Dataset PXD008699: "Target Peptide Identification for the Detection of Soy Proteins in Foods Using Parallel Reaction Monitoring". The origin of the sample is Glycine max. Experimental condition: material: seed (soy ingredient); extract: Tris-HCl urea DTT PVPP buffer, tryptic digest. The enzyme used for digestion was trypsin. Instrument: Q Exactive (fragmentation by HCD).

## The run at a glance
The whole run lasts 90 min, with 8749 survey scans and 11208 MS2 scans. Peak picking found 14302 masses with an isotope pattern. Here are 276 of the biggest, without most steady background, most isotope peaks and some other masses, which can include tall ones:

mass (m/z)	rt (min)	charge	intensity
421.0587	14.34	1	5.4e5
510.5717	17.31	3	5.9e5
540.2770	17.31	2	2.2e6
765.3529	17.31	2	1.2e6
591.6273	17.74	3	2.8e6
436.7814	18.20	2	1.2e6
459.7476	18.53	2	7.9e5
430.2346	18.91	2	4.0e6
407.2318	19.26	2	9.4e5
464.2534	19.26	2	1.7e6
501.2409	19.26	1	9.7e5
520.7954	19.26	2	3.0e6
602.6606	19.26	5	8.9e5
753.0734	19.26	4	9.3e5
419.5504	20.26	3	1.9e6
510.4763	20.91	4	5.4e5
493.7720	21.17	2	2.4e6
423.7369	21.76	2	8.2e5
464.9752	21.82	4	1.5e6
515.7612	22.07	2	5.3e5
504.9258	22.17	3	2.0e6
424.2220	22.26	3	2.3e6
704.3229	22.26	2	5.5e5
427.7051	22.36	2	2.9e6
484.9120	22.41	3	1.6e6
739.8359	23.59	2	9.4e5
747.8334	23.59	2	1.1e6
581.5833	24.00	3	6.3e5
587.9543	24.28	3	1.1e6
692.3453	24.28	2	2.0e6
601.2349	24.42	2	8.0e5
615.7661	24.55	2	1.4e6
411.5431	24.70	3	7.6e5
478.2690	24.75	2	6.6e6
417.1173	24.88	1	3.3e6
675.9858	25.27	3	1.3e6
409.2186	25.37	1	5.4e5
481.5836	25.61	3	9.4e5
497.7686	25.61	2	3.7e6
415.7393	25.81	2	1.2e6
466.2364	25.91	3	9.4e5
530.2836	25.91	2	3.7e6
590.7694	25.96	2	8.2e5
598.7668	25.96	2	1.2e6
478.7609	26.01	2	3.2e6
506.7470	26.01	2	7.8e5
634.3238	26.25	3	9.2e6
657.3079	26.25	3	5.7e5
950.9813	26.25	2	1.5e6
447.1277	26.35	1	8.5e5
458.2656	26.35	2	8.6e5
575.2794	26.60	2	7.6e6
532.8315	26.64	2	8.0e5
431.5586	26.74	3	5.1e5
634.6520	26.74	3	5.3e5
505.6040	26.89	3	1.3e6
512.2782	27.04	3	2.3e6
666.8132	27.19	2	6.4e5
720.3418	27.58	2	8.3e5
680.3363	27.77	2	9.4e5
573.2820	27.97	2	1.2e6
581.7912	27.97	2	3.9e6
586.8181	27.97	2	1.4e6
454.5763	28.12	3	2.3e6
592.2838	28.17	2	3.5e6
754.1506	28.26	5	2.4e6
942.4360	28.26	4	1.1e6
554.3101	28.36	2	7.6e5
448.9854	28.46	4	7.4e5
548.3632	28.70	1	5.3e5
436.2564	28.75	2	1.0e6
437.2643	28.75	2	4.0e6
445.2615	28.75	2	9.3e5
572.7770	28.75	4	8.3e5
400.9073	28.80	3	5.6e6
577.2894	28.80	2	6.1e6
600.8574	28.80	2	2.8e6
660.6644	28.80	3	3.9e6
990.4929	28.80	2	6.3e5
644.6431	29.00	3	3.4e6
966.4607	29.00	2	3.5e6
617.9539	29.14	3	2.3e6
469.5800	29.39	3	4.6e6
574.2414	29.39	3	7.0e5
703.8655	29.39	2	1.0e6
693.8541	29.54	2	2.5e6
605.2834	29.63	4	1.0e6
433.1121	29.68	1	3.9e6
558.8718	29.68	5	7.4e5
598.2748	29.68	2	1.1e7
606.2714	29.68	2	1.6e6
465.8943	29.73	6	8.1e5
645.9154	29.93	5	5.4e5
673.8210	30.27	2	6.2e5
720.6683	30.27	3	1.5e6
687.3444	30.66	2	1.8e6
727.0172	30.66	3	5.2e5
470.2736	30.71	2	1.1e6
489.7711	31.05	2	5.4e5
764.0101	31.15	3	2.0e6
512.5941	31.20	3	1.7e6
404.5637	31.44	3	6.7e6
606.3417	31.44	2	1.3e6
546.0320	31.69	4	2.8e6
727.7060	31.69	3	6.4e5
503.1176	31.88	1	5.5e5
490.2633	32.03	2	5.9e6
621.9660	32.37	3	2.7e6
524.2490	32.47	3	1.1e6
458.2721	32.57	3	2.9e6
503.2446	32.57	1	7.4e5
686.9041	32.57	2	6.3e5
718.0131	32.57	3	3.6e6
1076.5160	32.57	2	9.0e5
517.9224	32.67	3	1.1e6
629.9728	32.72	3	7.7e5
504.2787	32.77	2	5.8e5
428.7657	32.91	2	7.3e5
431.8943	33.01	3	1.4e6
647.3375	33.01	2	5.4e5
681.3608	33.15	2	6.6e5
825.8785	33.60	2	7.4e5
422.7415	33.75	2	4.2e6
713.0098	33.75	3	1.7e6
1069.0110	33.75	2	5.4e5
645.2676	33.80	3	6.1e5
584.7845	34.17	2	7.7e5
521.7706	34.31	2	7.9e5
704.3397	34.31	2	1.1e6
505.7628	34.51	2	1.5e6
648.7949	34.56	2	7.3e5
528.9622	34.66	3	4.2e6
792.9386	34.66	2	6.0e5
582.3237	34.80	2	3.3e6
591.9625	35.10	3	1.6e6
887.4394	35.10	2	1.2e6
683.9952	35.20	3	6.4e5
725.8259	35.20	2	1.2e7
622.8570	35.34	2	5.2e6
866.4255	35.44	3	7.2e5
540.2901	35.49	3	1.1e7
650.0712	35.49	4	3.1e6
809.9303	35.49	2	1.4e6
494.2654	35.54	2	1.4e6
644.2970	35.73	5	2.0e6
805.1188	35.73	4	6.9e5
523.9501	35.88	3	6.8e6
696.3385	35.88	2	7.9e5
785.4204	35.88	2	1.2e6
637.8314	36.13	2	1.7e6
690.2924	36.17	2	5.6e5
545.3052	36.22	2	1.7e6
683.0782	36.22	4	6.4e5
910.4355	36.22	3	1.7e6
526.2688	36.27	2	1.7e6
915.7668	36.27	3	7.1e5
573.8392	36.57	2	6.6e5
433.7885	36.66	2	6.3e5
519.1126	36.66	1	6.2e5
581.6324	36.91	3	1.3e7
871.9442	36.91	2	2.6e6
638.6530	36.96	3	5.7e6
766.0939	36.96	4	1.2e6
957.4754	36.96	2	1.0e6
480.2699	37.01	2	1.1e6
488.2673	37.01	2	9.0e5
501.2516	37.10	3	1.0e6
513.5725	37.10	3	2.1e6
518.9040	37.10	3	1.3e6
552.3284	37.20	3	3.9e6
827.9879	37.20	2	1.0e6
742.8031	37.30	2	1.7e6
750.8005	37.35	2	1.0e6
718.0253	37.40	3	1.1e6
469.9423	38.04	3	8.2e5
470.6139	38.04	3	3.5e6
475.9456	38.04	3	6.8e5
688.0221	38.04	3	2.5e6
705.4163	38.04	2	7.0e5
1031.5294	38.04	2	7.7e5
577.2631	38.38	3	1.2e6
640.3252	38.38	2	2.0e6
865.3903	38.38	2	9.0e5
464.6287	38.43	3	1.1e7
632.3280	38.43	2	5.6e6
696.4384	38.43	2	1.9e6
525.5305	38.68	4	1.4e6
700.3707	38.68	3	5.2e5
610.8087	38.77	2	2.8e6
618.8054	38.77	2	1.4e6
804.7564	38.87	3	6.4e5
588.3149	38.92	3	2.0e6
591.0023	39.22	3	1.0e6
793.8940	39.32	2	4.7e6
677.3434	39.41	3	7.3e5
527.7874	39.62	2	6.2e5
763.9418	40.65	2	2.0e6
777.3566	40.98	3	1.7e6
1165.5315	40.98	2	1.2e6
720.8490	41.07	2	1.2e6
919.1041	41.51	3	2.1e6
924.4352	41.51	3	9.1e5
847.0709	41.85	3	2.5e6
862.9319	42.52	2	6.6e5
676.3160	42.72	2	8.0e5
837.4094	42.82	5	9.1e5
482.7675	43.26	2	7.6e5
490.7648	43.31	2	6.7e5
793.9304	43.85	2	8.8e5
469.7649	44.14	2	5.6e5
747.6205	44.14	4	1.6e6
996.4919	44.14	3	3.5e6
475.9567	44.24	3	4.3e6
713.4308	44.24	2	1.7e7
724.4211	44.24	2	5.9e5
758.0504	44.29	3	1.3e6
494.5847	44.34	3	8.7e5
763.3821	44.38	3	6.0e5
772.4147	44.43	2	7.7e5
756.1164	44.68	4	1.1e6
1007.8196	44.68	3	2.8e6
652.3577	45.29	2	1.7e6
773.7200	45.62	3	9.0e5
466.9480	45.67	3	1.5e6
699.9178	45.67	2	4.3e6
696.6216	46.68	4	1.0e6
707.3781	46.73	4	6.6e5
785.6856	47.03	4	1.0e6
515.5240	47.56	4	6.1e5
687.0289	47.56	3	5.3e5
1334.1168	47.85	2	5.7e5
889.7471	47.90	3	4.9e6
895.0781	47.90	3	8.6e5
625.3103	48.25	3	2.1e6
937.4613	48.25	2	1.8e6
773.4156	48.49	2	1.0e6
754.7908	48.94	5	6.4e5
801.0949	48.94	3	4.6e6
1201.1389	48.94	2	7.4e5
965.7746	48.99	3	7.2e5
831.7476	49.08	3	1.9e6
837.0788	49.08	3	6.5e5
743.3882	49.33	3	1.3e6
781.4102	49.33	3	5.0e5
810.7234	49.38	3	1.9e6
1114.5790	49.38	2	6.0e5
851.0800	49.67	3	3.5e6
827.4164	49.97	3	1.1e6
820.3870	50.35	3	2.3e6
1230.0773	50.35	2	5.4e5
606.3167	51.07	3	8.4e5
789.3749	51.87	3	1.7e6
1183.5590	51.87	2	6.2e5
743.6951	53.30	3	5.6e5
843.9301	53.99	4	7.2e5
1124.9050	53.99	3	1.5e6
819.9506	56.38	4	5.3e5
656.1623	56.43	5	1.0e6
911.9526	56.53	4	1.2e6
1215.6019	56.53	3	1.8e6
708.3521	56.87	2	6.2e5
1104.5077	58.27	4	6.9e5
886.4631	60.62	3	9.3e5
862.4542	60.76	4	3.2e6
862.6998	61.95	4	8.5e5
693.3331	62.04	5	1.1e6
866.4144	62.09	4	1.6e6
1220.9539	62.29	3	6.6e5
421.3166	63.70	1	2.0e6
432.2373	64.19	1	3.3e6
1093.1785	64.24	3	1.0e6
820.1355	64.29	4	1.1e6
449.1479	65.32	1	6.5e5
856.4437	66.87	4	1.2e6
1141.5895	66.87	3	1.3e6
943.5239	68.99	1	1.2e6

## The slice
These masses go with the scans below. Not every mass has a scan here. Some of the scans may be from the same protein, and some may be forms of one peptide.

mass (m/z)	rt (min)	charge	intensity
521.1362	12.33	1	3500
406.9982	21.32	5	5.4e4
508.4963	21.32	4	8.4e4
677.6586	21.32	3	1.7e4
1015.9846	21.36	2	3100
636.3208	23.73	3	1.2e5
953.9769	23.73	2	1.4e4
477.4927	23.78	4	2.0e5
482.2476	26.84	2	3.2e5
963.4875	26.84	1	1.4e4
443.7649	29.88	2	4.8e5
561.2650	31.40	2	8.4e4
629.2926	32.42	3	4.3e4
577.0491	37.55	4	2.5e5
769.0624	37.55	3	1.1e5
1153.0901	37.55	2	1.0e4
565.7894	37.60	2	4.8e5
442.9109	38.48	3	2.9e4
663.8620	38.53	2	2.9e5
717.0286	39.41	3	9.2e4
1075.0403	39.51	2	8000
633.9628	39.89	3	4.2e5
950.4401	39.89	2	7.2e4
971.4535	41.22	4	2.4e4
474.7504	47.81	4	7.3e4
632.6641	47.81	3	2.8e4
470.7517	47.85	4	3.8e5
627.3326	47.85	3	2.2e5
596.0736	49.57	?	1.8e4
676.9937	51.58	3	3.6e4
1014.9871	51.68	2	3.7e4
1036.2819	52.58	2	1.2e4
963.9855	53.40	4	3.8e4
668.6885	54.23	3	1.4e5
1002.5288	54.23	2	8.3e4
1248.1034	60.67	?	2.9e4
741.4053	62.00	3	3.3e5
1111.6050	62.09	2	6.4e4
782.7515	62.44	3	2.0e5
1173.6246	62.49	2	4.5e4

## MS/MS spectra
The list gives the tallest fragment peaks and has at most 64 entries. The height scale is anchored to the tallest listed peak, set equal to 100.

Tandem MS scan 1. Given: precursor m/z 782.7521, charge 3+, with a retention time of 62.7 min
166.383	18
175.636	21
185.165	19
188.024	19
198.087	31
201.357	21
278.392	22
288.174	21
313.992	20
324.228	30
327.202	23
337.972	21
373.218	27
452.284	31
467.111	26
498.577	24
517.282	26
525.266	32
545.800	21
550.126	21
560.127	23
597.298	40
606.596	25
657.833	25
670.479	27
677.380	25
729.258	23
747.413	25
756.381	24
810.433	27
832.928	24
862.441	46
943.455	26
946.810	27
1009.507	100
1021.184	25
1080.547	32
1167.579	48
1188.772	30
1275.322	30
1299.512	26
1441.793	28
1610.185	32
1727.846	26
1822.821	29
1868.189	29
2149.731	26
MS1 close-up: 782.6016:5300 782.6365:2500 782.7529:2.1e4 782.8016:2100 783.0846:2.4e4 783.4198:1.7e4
Rank 1: SVSQNVLPLLQSAFDLNFTPR (prob. 0.90)
From: Seed linoleate 9S-lipoxygenase-3 (LOX1.3, P09186)
Marked peaks:
324.23	int. LPL
327.20	int. NVL
373.22	y3
452.28	int. PLLQ
597.30	b6-18
747.41	y6
862.44	y7
1009.51	y8
1080.55	y9
1167.58	y10

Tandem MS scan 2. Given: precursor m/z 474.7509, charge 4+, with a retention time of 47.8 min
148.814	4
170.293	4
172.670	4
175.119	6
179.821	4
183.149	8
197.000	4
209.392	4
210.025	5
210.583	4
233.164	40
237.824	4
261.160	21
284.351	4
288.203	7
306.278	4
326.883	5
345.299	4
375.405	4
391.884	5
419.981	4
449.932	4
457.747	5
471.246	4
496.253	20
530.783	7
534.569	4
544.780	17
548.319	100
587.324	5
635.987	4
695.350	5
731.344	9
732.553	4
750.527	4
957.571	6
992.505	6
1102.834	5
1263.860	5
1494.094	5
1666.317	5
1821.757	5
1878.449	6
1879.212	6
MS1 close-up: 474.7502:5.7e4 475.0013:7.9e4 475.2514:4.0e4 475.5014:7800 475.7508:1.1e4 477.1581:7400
Rank 1: LFLLDHHDPIM(+15.99)PYLR (prob. 0.99)
From: a variant or close relative of Seed linoleate 9S-lipoxygenase-3 (LOX1.3, P09186)
Marked peaks:
175.12	y1
233.16	a2
261.16	b2
288.20	y2
496.25	b8(2+)
544.78	b9(2+)
548.32	y4
695.35	y5

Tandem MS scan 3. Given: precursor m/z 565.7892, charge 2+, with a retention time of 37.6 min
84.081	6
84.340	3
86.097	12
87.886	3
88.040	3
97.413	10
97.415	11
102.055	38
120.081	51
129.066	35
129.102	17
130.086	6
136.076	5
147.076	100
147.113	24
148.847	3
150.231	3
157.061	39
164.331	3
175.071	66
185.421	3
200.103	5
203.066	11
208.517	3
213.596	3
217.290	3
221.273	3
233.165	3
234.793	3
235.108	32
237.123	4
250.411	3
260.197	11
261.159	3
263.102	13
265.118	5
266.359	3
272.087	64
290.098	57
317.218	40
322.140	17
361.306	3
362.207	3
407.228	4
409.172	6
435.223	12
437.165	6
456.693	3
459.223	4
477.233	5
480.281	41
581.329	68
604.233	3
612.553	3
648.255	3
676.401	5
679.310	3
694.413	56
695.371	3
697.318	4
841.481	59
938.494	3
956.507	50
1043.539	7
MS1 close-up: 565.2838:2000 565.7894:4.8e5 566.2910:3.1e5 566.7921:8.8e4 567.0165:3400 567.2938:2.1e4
Rank 1: SSDFLTYGLK (prob. 0.70) / SSDFLTYGIK (prob. 0.25)
These differ only by I and L, which have the same mass.
From: Seed linoleate 9S-lipoxygenase-3 (LOX1.3, P09186) (or a close relative)
Marked peaks, assuming the first:
84.08	imm(K-17)
86.10	imm(L/I)
88.04	imm(D)
120.08	imm(F)
129.10	y1-18
130.09	y1-17
136.08	imm(Y)
147.08	a2
147.11	y1
157.06	b2-18
175.07	b2
203.07	int. SD
233.17	int. FL-28
235.11	int. DF-28
237.12	int. TY-28
260.20	y2
261.16	int. FL
263.10	int. DF
265.12	int. TY
272.09	b3-18
290.10	b3
317.22	y3
322.14	int. TYG
362.21	int. FLT
409.17	a4
435.22	int. LTYG
437.17	b4
477.23	int. DFLT
480.28	y4
581.33	y5
676.40	y6-18
694.41	y6
841.48	y7
938.49	y8-18
956.51	y8
1043.54	y9

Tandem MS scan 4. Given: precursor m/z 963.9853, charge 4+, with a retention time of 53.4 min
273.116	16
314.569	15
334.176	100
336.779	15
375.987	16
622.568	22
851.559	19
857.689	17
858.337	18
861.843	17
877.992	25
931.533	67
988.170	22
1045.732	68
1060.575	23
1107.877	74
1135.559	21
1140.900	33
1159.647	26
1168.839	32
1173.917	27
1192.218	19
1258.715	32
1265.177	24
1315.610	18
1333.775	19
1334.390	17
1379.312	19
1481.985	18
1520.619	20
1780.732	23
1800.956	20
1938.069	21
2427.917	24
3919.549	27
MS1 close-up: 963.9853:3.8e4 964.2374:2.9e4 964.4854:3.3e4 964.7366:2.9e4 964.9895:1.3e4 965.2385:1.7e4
Rank 1: AYVVVNDSC(+57.02)YHQLVSHWLNTHAVVEPFIIATNR (prob. 0.60)
From: Seed linoleate 9S-lipoxygenase-3 (LOX1.3, P09186), if the peptide is right
Marked peaks:
334.18	b3
931.53	y8
1060.58	y9
1107.88	y28(3+)
1140.90	y29(3+)
1159.65	y10
1173.92	y30(3+)
1258.72	y11

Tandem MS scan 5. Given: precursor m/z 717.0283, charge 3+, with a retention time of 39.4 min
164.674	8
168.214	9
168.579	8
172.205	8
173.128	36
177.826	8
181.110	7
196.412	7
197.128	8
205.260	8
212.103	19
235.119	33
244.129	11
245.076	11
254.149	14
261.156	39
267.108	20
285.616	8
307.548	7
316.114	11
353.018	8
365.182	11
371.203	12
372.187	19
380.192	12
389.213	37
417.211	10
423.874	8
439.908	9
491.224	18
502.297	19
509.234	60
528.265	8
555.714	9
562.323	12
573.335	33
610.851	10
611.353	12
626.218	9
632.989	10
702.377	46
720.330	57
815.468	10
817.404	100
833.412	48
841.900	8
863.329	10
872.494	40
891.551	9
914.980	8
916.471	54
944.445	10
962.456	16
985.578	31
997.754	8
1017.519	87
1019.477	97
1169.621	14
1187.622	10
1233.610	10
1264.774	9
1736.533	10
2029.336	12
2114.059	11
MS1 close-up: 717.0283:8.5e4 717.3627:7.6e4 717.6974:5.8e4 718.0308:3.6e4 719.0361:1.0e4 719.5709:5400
Rank 1: EHLEPNLEGLTVDEAIQNK (prob. 0.98)
From: Seed linoleate 9S-lipoxygenase-3 (LOX1.3, P09186)
Marked peaks:
212.10	int. PN
244.13	y2-17
245.08	int. DE
261.16	y2
267.11	b2
316.11	int. DEA
371.20	y3-18
372.19	y3-17
380.19	b3
389.21	y3
417.21	b7(2+)
491.22	b4-18
502.30	y4
509.23	b4
573.34	y5
702.38	y6
720.33	b6
817.40	y7
833.41	b7
916.47	y8
944.45	b8-18
962.46	b8
1017.52	y9
1019.48	b9
1169.62	y11-18
1187.62	y11
1233.61	b11

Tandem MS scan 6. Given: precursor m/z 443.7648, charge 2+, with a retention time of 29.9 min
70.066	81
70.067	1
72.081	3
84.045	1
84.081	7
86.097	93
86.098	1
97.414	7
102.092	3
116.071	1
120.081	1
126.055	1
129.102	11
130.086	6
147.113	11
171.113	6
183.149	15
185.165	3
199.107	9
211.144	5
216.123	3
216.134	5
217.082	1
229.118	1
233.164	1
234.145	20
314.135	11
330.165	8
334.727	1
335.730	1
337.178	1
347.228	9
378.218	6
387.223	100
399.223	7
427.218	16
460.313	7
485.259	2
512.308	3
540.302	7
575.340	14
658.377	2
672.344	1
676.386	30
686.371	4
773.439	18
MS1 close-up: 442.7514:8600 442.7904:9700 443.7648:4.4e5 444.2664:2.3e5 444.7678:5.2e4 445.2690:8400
Rank 1: LPTDIISK (prob. 0.50) / LPTDILSK (prob. 0.50)
These differ only by I and L, which have the same mass.
From: Seed linoleate 9S-lipoxygenase-3 (LOX1.3, P09186)
Marked peaks, assuming the first:
70.07	imm(P)
84.08	imm(K-17)
86.10	imm(L/I)
129.10	y1-18
130.09	y1-17
147.11	y1
171.11	int. PT-28
183.15	a2
199.11	int. PT
211.14	b2
216.13	y2-18
217.08	int. TD
229.12	int. DI
234.15	y2
314.14	int. PTD
330.17	int. TDI
347.23	y3
378.22	y7-18(2+)
387.22	y7(2+)
399.22	a4
427.22	b4
460.31	y4
512.31	a5
540.30	b5
575.34	y5
658.38	y6-18
676.39	y6
773.44	y7

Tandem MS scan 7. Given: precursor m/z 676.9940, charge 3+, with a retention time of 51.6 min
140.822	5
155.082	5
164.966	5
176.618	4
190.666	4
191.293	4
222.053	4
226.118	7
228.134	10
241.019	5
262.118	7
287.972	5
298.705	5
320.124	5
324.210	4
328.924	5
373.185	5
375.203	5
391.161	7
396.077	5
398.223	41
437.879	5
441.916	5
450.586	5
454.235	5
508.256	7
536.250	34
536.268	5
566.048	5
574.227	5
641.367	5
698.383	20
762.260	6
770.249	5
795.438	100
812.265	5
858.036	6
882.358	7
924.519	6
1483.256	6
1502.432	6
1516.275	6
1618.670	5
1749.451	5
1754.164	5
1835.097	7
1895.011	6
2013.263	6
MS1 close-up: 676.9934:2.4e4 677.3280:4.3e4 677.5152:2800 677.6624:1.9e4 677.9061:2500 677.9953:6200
Rank 1: INFEWDDGSGIPGAFYIK (prob. 0.90)
From: a variant or close relative of Seed linoleate 9S-lipoxygenase-3 (LOX1.3, P09186)
Marked peaks:
155.08	int. PG
226.12	int. PGA
228.13	b2
262.12	int. NF
373.19	int. PGAF
375.20	b3
391.16	int. NFE
398.22	y7(2+)
536.25	int. PGAFY
641.37	y5
698.38	y6
795.44	y7

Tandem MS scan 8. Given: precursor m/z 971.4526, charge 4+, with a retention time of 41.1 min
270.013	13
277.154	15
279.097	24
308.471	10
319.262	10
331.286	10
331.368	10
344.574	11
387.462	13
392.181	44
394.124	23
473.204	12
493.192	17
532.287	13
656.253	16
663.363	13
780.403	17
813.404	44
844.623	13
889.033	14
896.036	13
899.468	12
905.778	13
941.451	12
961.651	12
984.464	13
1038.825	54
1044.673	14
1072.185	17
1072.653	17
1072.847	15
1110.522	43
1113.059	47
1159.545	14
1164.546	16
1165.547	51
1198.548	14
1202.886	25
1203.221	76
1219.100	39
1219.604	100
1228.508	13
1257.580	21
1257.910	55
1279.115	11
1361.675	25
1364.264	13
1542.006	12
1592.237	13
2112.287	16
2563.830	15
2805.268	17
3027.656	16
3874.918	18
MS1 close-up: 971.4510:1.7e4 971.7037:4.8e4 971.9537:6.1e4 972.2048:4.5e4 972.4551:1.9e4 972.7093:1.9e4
Rank 1: IYDYDVYNDLGDPDKGENHARPVLGGNDTFPYPR (prob. 0.90)
From: a variant or close relative of Seed linoleate 9S-lipoxygenase-3 (LOX1.3, P09186)
Marked peaks:
277.15	b2
392.18	b3
394.12	int. DYD
493.19	int. DYDV
532.29	y4
780.40	y6
984.46	y27(3+)
1038.83	y28(3+)
1113.06	y20(2+)
1164.55	y31(3+)
1202.89	y32(3+)
1203.22	y32(3+) 13C
1219.10	y22(2+)
1219.60	y22(2+) 13C
1361.68	y25(2+)

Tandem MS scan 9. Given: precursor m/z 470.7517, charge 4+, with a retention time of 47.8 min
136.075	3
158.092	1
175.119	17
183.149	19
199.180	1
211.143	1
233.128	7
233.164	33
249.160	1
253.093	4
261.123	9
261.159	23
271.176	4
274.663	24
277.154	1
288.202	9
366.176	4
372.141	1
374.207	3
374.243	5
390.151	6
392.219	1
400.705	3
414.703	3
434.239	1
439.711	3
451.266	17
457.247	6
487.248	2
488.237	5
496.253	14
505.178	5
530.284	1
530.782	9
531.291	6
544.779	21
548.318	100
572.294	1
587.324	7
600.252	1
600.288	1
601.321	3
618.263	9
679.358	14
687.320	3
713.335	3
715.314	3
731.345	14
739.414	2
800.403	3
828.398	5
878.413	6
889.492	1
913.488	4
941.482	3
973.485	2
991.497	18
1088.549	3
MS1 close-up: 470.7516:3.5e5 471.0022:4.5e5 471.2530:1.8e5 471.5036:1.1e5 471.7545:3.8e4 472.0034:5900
Relative to scan 2, this peptide measures about 16.00 Da lighter. Shared peaks include that scan's b2, b8(2+), b9(2+), y1, y2 and y4. Moved by the same mass: that scan's y5 to 679.36.
Rank 1: LFLLDHHDPIMPYLR (prob. 0.99)
From: a variant or close relative of Seed linoleate 9S-lipoxygenase-3 (LOX1.3, P09186)
Marked peaks:
136.08	imm(Y)
158.09	y1-17
175.12	y1
183.15	int. PI-28
211.14	int. PI
233.13	int. PY-28
233.16	a2
249.16	int. YL-28
253.09	int. DH
261.12	int. PY
261.16	b2
271.18	y2-17
274.66	y4(2+)
277.15	int. YL
288.20	y2
366.18	int. LDH
374.21	int. PYL
374.24	b3
390.15	int. DHH
434.24	y3-17
451.27	y3
487.25	b8-18(2+)
496.25	b8(2+)
505.18	int. DHHD
531.29	y4-17
544.78	b9(2+)
548.32	y4
601.32	b10(2+)
679.36	y5
739.41	b6
889.49	y7
973.49	b8-18
991.50	b8
1088.55	b9

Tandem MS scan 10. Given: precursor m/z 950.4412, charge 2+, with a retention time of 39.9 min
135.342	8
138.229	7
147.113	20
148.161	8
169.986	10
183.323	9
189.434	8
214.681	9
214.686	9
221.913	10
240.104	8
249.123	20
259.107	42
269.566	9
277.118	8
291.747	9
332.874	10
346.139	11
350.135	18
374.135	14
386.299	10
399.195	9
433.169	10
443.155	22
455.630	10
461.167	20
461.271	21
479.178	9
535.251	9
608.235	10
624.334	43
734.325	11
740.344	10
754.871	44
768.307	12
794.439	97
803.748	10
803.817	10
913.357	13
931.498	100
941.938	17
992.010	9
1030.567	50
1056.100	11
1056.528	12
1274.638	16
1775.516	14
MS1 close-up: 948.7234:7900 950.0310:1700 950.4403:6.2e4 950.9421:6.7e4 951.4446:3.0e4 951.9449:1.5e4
Rank 1: EFDSFDEVHGLYSGGIK (prob. 0.99)
From: Seed linoleate 9S-lipoxygenase-3 (LOX1.3, P09186)
Marked peaks:
147.11	y1
249.12	a2
259.11	b2-18
277.12	b2
350.14	int. FDS
374.14	b3-18
461.17	b4-18
461.27	y5
479.18	b4
608.24	b5-18
624.33	y6
754.87	y14(2+)
794.44	y8
931.50	y9
1030.57	y10
1274.64	y12

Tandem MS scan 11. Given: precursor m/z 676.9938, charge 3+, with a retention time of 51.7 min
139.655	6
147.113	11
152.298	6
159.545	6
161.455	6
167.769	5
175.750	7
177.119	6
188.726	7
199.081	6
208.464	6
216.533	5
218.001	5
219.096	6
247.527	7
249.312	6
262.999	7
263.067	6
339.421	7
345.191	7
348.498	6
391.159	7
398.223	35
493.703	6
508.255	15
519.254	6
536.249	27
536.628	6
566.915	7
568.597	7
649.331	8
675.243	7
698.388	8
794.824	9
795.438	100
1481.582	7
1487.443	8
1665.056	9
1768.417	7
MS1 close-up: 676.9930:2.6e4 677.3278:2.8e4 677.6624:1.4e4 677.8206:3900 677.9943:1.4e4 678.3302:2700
The same precursor as scan 7 and at about the same time. Shared peaks include scan 7's y6, y7 and y7(2+).
Rank 1: INFEWDDGSGIPGAFYIK (prob. 0.60)
From: a variant or close relative of Seed linoleate 9S-lipoxygenase-3 (LOX1.3, P09186), if the peptide is right
Marked peaks:
147.11	y1
391.16	int. NFE
398.22	y7(2+)
536.25	int. PGAFY
649.33	int. PGAFYI
698.39	y6
795.44	y7

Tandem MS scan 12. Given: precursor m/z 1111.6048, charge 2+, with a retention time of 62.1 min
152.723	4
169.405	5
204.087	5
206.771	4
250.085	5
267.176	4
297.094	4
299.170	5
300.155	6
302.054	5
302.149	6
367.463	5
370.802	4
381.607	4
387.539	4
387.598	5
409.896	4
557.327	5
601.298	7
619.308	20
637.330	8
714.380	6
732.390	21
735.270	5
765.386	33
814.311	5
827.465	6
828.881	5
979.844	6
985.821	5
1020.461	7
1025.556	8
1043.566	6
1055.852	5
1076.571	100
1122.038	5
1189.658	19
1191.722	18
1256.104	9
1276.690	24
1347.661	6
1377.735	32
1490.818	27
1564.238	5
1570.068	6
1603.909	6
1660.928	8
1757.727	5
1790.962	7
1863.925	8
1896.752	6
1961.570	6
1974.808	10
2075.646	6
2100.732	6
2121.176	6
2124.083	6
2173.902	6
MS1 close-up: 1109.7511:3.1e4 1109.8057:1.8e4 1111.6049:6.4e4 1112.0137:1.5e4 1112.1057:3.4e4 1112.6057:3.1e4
Rank 1: ATFLEGIITSLPTLGAGQSAFK (prob. 0.90)
From: Seed linoleate 9S-lipoxygenase-3 (LOX1.3, P09186)
Marked peaks:
299.17	int. LGAG
300.16	int. LEG
302.15	b3-18
601.30	b6-18
619.31	b6
637.33	y6
714.38	b7-18
732.39	b7
765.39	y8
827.47	b8-18
1025.56	y20(2+)
1076.57	y11
1189.66	y12
1276.69	y13
1377.74	y14
1490.82	y15
1603.91	y16
1660.93	y17

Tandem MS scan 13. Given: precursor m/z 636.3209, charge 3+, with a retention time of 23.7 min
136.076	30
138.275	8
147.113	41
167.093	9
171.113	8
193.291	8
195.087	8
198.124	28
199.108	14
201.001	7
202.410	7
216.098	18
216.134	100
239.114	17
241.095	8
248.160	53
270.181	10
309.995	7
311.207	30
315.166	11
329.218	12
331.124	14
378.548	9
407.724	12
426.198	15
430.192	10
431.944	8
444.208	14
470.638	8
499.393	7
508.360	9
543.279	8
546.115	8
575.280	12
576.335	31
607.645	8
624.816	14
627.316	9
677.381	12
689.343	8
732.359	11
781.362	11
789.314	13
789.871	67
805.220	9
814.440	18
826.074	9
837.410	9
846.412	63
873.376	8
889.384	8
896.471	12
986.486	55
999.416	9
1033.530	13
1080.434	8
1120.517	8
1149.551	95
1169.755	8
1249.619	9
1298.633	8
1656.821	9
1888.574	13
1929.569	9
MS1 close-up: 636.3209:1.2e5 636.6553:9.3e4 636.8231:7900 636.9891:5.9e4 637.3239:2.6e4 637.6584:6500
Rank 1: SKLDSQVYGDHTSQITK (prob. 0.99)
From: Seed linoleate 9S-lipoxygenase-3 (LOX1.3, P09186)
Marked peaks:
136.08	imm(Y)
147.11	y1
198.12	b2-18
199.11	b2-17
216.10	int. SQ
216.13	b2
239.11	int. HT
248.16	y2
311.21	b3-18
315.17	int. SQV
329.22	b3
331.12	int. DSQ
407.72	y7(2+)
430.19	int. DSQV
444.21	int. LDSQ
575.28	y10(2+)
576.34	y5
624.82	y11(2+)
677.38	y6
732.36	y13(2+)
781.36	y14-17(2+)
789.87	y14(2+)
814.44	y7
837.41	y15-18(2+)
846.41	y15(2+)
986.49	y9
1149.55	y10

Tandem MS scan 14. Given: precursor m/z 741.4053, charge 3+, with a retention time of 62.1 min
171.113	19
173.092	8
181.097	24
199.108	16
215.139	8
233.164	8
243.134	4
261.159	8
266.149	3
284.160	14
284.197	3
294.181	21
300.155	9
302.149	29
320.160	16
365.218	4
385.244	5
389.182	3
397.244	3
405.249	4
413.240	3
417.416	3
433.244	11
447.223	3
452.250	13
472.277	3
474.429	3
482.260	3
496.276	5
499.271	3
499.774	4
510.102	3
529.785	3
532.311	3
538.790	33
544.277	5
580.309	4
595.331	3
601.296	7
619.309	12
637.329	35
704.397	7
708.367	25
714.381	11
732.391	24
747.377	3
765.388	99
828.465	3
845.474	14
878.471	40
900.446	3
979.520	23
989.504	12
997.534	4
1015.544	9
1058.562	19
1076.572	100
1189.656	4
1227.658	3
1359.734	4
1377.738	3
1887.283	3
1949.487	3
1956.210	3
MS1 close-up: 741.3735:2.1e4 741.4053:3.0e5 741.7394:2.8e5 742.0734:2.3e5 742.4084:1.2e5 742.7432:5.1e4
The same neutral mass as scan 12, in a different charge state and at about the same time. Shared peaks include scan 12's b6, b7, y6, y8, y11, y12 and y14.
Rank 1: ATFLEGIITSLPTLGAGQSAFK (prob. 0.99)
From: Seed linoleate 9S-lipoxygenase-3 (LOX1.3, P09186)
Marked peaks:
171.11	int. GI
173.09	b2
181.10	int. PT-18
199.11	int. PT
215.14	int. IT
233.16	int. FL-28
243.13	int. LE
261.16	int. FL
284.20	int. GII
294.18	y2
300.16	int. LEG
302.15	b3-18
320.16	b3
365.22	y3
385.24	int. GIIT
405.25	a4
413.24	int. LEGI
433.24	b4
447.22	int. FLEG
452.25	y4
529.79	y11-18(2+)
538.79	y11(2+)
544.28	b5-18
580.31	y5
595.33	y12(2+)
601.30	b6-18
619.31	b6
637.33	y6
704.40	a7
708.37	y7
714.38	b7-18
732.39	b7
747.38	y8-18
765.39	y8
845.47	b8
878.47	y9
979.52	y10
1015.54	b10-18
1058.56	y11-18
1076.57	y11
1189.66	y12
1359.73	y14-18
1377.74	y14

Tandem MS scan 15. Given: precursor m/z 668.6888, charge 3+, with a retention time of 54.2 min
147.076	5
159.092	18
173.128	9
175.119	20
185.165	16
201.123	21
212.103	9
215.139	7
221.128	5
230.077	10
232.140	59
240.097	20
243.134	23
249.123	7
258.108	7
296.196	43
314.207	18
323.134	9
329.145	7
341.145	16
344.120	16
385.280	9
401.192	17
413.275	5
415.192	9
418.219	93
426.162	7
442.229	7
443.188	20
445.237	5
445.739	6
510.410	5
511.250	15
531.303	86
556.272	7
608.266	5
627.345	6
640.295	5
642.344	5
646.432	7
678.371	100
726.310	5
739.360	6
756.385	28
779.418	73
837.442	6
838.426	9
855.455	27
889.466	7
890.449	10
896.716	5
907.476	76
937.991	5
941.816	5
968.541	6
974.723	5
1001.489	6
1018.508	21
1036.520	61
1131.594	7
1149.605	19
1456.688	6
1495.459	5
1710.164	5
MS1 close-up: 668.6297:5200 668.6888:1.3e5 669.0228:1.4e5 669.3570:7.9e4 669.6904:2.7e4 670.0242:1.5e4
Rank 1: LSLVNDGGVIEQTFLWGR (prob. 0.99)
From: Seed linoleate 9S-lipoxygenase-3 (LOX1.3, P09186)
Marked peaks:
159.09	imm(W)
173.13	a2
175.12	y1
201.12	b2
215.14	int. IE-28
221.13	int. TF-28
230.08	int. ND
232.14	y2
240.10	int. EQ-18
243.13	int. IE
249.12	int. TF
258.11	int. EQ
296.20	b3-18
314.21	b3
329.15	int. VND
344.12	int. NDGG
385.28	a4
401.19	y3-17
413.28	b4
418.22	y3
442.23	int. LVND
445.24	y7-18(2+)
531.30	y4
642.34	b6
678.37	y5
739.36	b8-17
756.39	b8
779.42	y6
837.44	b9-18
838.43	b9-17
855.46	b9
889.47	y7-18
890.45	y7-17
907.48	y7
968.54	b10
1018.51	y8-18
1036.52	y8
1131.59	y9-18
1149.61	y9

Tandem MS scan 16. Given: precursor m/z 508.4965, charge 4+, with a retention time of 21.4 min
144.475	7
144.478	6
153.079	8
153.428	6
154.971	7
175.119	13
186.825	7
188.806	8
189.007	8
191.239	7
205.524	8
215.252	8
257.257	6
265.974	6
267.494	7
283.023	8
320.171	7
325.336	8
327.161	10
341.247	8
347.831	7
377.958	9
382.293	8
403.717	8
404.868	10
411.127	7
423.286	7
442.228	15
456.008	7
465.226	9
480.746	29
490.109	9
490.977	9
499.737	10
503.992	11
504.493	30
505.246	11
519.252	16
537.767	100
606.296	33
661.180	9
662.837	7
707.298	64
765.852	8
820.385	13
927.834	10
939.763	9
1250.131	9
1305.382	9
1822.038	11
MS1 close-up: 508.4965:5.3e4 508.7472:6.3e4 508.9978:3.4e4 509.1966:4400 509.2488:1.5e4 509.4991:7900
Rank 1: YREEELHNLRGDGTGER (prob. 0.90)
From: Seed linoleate 9S-lipoxygenase-3 (LOX1.3, P09186)
Marked peaks:
175.12	y1
320.17	b2
442.23	y12(3+)
480.75	y9(2+)
503.99	parent-18(4+)
519.25	y5
537.77	y10(2+)
606.30	y11(2+)
662.84	y12(2+)
707.30	b5
820.39	b6

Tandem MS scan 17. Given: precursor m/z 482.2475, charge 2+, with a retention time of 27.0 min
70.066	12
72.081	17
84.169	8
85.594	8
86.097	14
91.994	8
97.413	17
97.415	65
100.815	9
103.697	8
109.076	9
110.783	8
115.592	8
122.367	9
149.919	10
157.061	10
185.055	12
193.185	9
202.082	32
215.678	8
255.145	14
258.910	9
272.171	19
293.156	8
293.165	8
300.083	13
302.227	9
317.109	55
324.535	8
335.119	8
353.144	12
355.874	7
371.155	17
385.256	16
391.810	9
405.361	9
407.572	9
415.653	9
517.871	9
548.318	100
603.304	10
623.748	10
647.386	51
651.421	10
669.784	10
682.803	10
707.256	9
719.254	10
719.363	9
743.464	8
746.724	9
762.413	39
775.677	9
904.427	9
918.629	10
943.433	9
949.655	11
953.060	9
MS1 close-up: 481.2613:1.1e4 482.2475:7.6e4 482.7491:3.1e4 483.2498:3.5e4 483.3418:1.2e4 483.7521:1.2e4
Rank 1: SNDVYLPR (prob. 0.99)
From: Seed linoleate 9S-lipoxygenase-3 (LOX1.3, P09186)
Marked peaks:
70.07	imm(P)
72.08	imm(V)
86.10	imm(L/I)
185.06	b2-17
202.08	b2
255.15	y2-17
272.17	y2
300.08	b3-17
317.11	b3
385.26	y3
548.32	y4
647.39	y5
762.41	y6

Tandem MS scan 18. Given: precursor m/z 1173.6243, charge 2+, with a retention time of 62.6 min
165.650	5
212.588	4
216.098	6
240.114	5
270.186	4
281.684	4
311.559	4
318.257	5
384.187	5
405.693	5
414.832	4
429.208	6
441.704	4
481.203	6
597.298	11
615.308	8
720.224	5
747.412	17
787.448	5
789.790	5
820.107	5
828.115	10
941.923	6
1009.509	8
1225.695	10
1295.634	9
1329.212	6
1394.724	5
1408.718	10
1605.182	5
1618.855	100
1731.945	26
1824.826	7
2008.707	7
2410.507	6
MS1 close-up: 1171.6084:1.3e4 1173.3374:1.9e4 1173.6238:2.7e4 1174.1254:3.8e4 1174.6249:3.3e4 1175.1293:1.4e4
Rank 1: SVSQNVLPLLQSAFDLNFTPR (prob. 0.90)
From: Seed linoleate 9S-lipoxygenase-3 (LOX1.3, P09186)
Marked peaks:
216.10	int. SQ
384.19	b4-18
429.21	int. VSQN
597.30	b6-18
615.31	b6
747.41	y6
1009.51	y8
1295.63	y11
1408.72	y12
1618.86	y14
1731.95	y15

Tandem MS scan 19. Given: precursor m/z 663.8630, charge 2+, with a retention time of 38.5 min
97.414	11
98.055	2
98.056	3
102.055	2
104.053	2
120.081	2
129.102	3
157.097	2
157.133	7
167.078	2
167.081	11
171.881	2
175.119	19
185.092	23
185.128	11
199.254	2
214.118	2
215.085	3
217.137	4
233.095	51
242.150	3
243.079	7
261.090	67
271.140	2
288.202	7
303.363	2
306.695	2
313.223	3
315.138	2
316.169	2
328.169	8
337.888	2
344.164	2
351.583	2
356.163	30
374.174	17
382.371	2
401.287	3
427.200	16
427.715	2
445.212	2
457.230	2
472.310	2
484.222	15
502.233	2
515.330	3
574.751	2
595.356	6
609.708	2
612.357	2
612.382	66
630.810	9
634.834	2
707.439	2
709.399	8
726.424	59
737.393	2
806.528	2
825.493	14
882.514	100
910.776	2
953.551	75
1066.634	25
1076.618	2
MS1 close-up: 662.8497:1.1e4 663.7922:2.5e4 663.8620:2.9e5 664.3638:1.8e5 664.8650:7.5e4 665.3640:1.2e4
Rank 1: EMLAGVNPNLIR (prob. 0.99)
From: Seed linoleate 9S-lipoxygenase-3 (LOX1.3, P09186)
Marked peaks:
102.06	a1
104.05	imm(M)
129.10	int. GV-28
157.10	int. GV
157.13	int. LA-28
175.12	y1
185.13	int. LA
214.12	int. VN
233.10	a2
242.15	int. LAG
243.08	b2-18
261.09	b2
271.14	int. GVN
288.20	y2
316.17	int. MLA
356.16	b3-18
374.17	b3
401.29	y3
427.20	b4-18
445.21	b4
484.22	b5-18
502.23	b5
515.33	y4
595.36	y5-17
612.38	y5
709.40	y6-17
726.42	y6
825.49	y7
882.51	y8
953.55	y9
1066.63	y10

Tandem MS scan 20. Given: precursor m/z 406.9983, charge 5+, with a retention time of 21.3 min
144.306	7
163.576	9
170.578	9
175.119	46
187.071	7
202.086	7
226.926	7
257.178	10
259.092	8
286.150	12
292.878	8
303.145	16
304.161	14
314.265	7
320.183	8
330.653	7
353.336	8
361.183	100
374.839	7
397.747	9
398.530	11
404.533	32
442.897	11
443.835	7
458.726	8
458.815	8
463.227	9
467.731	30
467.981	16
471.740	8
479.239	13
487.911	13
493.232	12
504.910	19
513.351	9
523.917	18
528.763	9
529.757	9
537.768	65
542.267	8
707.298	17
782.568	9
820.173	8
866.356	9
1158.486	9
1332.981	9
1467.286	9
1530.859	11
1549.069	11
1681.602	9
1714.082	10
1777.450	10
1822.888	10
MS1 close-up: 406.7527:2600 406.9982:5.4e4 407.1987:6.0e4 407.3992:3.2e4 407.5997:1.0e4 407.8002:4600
Same neutral mass as scan 16, in a different charge state and at about the same time. Recurring here: scan 16's b5, y1 and y10(2+).
Rank 1: YREEELHNLRGDGTGER (prob. 0.99)
From: Seed linoleate 9S-lipoxygenase-3 (LOX1.3, P09186)
Marked peaks:
175.12	y1
187.07	int. GE
259.09	int. EE
286.15	y2-18
303.15	b2-17
304.16	y2
361.18	y3
404.53	y11(3+)
471.74	y9-18(2+)
504.91	b12(3+)
523.92	b13(3+)
528.76	y10-18(2+)
537.77	y10(2+)
707.30	b5

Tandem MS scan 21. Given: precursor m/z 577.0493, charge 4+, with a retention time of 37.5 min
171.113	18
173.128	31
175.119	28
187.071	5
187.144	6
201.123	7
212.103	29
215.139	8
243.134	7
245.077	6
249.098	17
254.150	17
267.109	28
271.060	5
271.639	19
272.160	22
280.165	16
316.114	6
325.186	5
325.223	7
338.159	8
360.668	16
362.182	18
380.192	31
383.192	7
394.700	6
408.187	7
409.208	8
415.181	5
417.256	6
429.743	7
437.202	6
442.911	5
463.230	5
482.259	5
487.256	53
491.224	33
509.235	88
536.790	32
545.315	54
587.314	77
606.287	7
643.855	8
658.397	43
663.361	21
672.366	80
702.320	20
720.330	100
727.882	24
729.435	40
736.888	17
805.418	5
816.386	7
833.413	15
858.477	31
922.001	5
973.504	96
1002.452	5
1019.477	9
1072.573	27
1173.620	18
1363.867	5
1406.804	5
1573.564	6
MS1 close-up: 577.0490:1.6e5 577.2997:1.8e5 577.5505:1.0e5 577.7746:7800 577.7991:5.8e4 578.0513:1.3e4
Compared with scan 5, this peptide measures about 156.11 Da heavier. Shared peaks include scan 5's b2, b3, b4, b6, b7 and b9. Shifted by that mass: scan 5's y2 to 417.26 (y3 here), y3 to 545.32 (y4 here), y4 to 658.40 (y5 here), y5 to 729.44 (y6 here), y6 to 858.48 (y7 here).
Rank 1: EHLEPNLEGLTVDEAIQNKR (prob. 0.99)
From: Seed linoleate 9S-lipoxygenase-3 (LOX1.3, P09186)
Marked peaks:
171.11	int. GL
173.13	int. TV-28
175.12	y1
187.07	int. EG
187.14	int. LT-28
201.12	int. TV
212.10	int. PN
215.14	int. LT
243.13	int. LE
245.08	int. DE
249.10	b2-18
254.15	int. GLT-18
267.11	b2
272.16	int. GLT
316.11	int. DEA
325.19	int. PNL
360.67	b6(2+)
362.18	b3-18
380.19	b3
415.18	int. VDEA
417.26	y3
429.74	y7(2+)
487.26	y8(2+)
491.22	b4-18
509.24	b4
536.79	y9(2+)
545.32	y4
587.31	y10(2+)
606.29	b5
643.86	y11(2+)
658.40	y5
663.36	y12-18(2+)
672.37	y12(2+)
702.32	b6-18
720.33	b6
727.88	y13-18(2+)
729.44	y6
736.89	y13(2+)
805.42	a7
816.39	b7-17
833.41	b7
858.48	y7
973.50	y8
1002.45	b9-17
1019.48	b9
1072.57	y9
1173.62	y10

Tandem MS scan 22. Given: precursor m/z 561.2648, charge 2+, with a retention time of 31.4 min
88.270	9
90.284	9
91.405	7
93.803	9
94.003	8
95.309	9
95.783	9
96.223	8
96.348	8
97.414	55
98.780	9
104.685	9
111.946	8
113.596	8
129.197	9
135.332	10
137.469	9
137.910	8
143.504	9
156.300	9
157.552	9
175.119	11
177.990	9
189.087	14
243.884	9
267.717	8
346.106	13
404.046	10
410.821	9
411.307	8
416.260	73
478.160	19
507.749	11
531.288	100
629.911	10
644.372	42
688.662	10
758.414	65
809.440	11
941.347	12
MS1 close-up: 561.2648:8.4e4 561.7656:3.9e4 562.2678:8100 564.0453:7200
Rank 1: DTM(+15.99)NIN(+0.98)GLAR (prob. 0.99)
From: Seed linoleate 9S-lipoxygenase-3 (LOX1.3, P09186)
Marked peaks:
175.12	y1
189.09	a2
346.11	b3-18
416.26	y4
478.16	b4
531.29	y5
644.37	y6
758.41	y7

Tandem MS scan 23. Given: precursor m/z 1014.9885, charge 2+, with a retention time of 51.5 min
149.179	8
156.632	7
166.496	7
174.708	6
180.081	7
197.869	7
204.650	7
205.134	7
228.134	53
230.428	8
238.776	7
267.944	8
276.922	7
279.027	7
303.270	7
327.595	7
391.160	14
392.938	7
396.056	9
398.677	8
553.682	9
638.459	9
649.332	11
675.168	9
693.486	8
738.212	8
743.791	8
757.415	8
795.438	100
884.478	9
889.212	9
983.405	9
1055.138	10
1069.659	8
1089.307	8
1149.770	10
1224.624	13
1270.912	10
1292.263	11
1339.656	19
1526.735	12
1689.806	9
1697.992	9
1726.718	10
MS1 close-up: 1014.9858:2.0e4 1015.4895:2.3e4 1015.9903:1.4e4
Rank 1: INFEWDDGSGIPGAFYIK (prob. 0.60)
From: a variant or close relative of Seed linoleate 9S-lipoxygenase-3 (LOX1.3, P09186), if the peptide is right
Marked peaks:
228.13	b2
391.16	int. NFE
649.33	int. PGAFYI
795.44	y7
1224.62	y12
1339.66	y13

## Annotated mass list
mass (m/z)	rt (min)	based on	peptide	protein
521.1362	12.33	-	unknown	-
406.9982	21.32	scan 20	YREEELHNLRGDGTGER	LOX1.3
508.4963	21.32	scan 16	YREEELHNLRGDGTGER	LOX1.3
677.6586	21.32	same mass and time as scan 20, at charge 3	YREEELHNLRGDGTGER	LOX1.3
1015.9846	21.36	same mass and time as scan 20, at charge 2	YREEELHNLRGDGTGER	LOX1.3
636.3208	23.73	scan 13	SKLDSQVYGDHTSQITK	LOX1.3
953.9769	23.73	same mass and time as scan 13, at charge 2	SKLDSQVYGDHTSQITK	LOX1.3
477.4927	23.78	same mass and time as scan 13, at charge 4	SKLDSQVYGDHTSQITK	LOX1.3
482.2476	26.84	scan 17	SNDVYLPR	LOX1.3
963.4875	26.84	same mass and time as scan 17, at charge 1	SNDVYLPR	LOX1.3
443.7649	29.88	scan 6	LPTDIISK (I or L uncertain)	LOX1.3
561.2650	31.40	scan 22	DTM(+15.99)NIN(+0.98)GLAR	LOX1.3
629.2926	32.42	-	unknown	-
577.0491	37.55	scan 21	EHLEPNLEGLTVDEAIQNKR	LOX1.3
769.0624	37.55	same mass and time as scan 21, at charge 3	EHLEPNLEGLTVDEAIQNKR	LOX1.3
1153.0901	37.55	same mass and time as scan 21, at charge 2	EHLEPNLEGLTVDEAIQNKR	LOX1.3
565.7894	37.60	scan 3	SSDFLTYGLK (I or L uncertain)	LOX1.3 (or a close relative)
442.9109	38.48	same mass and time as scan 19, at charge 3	EMLAGVNPNLIR	LOX1.3
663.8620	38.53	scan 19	EMLAGVNPNLIR	LOX1.3
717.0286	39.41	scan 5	EHLEPNLEGLTVDEAIQNK	LOX1.3
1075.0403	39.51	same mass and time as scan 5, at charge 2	EHLEPNLEGLTVDEAIQNK	LOX1.3
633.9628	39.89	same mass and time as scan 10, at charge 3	EFDSFDEVHGLYSGGIK	LOX1.3
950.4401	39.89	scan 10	EFDSFDEVHGLYSGGIK	LOX1.3
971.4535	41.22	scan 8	IYDYDVYNDLGDPDKGENHARPVLGGNDTFPYPR	a variant or close relative of LOX1.3
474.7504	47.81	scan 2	LFLLDHHDPIM(+15.99)PYLR	a variant or close relative of LOX1.3
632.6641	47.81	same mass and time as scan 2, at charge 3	LFLLDHHDPIM(+15.99)PYLR	a variant or close relative of LOX1.3
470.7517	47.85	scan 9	LFLLDHHDPIMPYLR	a variant or close relative of LOX1.3
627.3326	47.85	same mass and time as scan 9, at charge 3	LFLLDHHDPIMPYLR	a variant or close relative of LOX1.3
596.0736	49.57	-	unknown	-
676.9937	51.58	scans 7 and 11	INFEWDDGSGIPGAFYIK	a variant or close relative of LOX1.3
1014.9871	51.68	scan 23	INFEWDDGSGIPGAFYIK (uncertain)	a variant or close relative of LOX1.3, if the peptide is right
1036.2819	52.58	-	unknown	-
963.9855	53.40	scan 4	AYVVVNDSC(+57.02)YHQLVSHWLNTHAVVEPFIIATNR (uncertain)	LOX1.3, if the peptide is right
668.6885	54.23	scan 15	LSLVNDGGVIEQTFLWGR	LOX1.3
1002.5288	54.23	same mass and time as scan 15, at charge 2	LSLVNDGGVIEQTFLWGR	LOX1.3
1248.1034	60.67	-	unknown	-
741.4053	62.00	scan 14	ATFLEGIITSLPTLGAGQSAFK	LOX1.3
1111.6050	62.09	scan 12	ATFLEGIITSLPTLGAGQSAFK	LOX1.3
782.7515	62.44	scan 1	SVSQNVLPLLQSAFDLNFTPR	LOX1.3
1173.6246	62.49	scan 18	SVSQNVLPLLQSAFDLNFTPR	LOX1.3

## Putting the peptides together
- Scans 1, 2, 3, 5, 6, 7, 8, 9, 10, 12, 13, 14, 15, 16, 17, 18, 19, 20, 21 and 22: 16 peptides of Seed linoleate 9S-lipoxygenase-3 (LOX1.3, P09186) or of its close relatives. Scans 4, 11 and 23 may belong here too.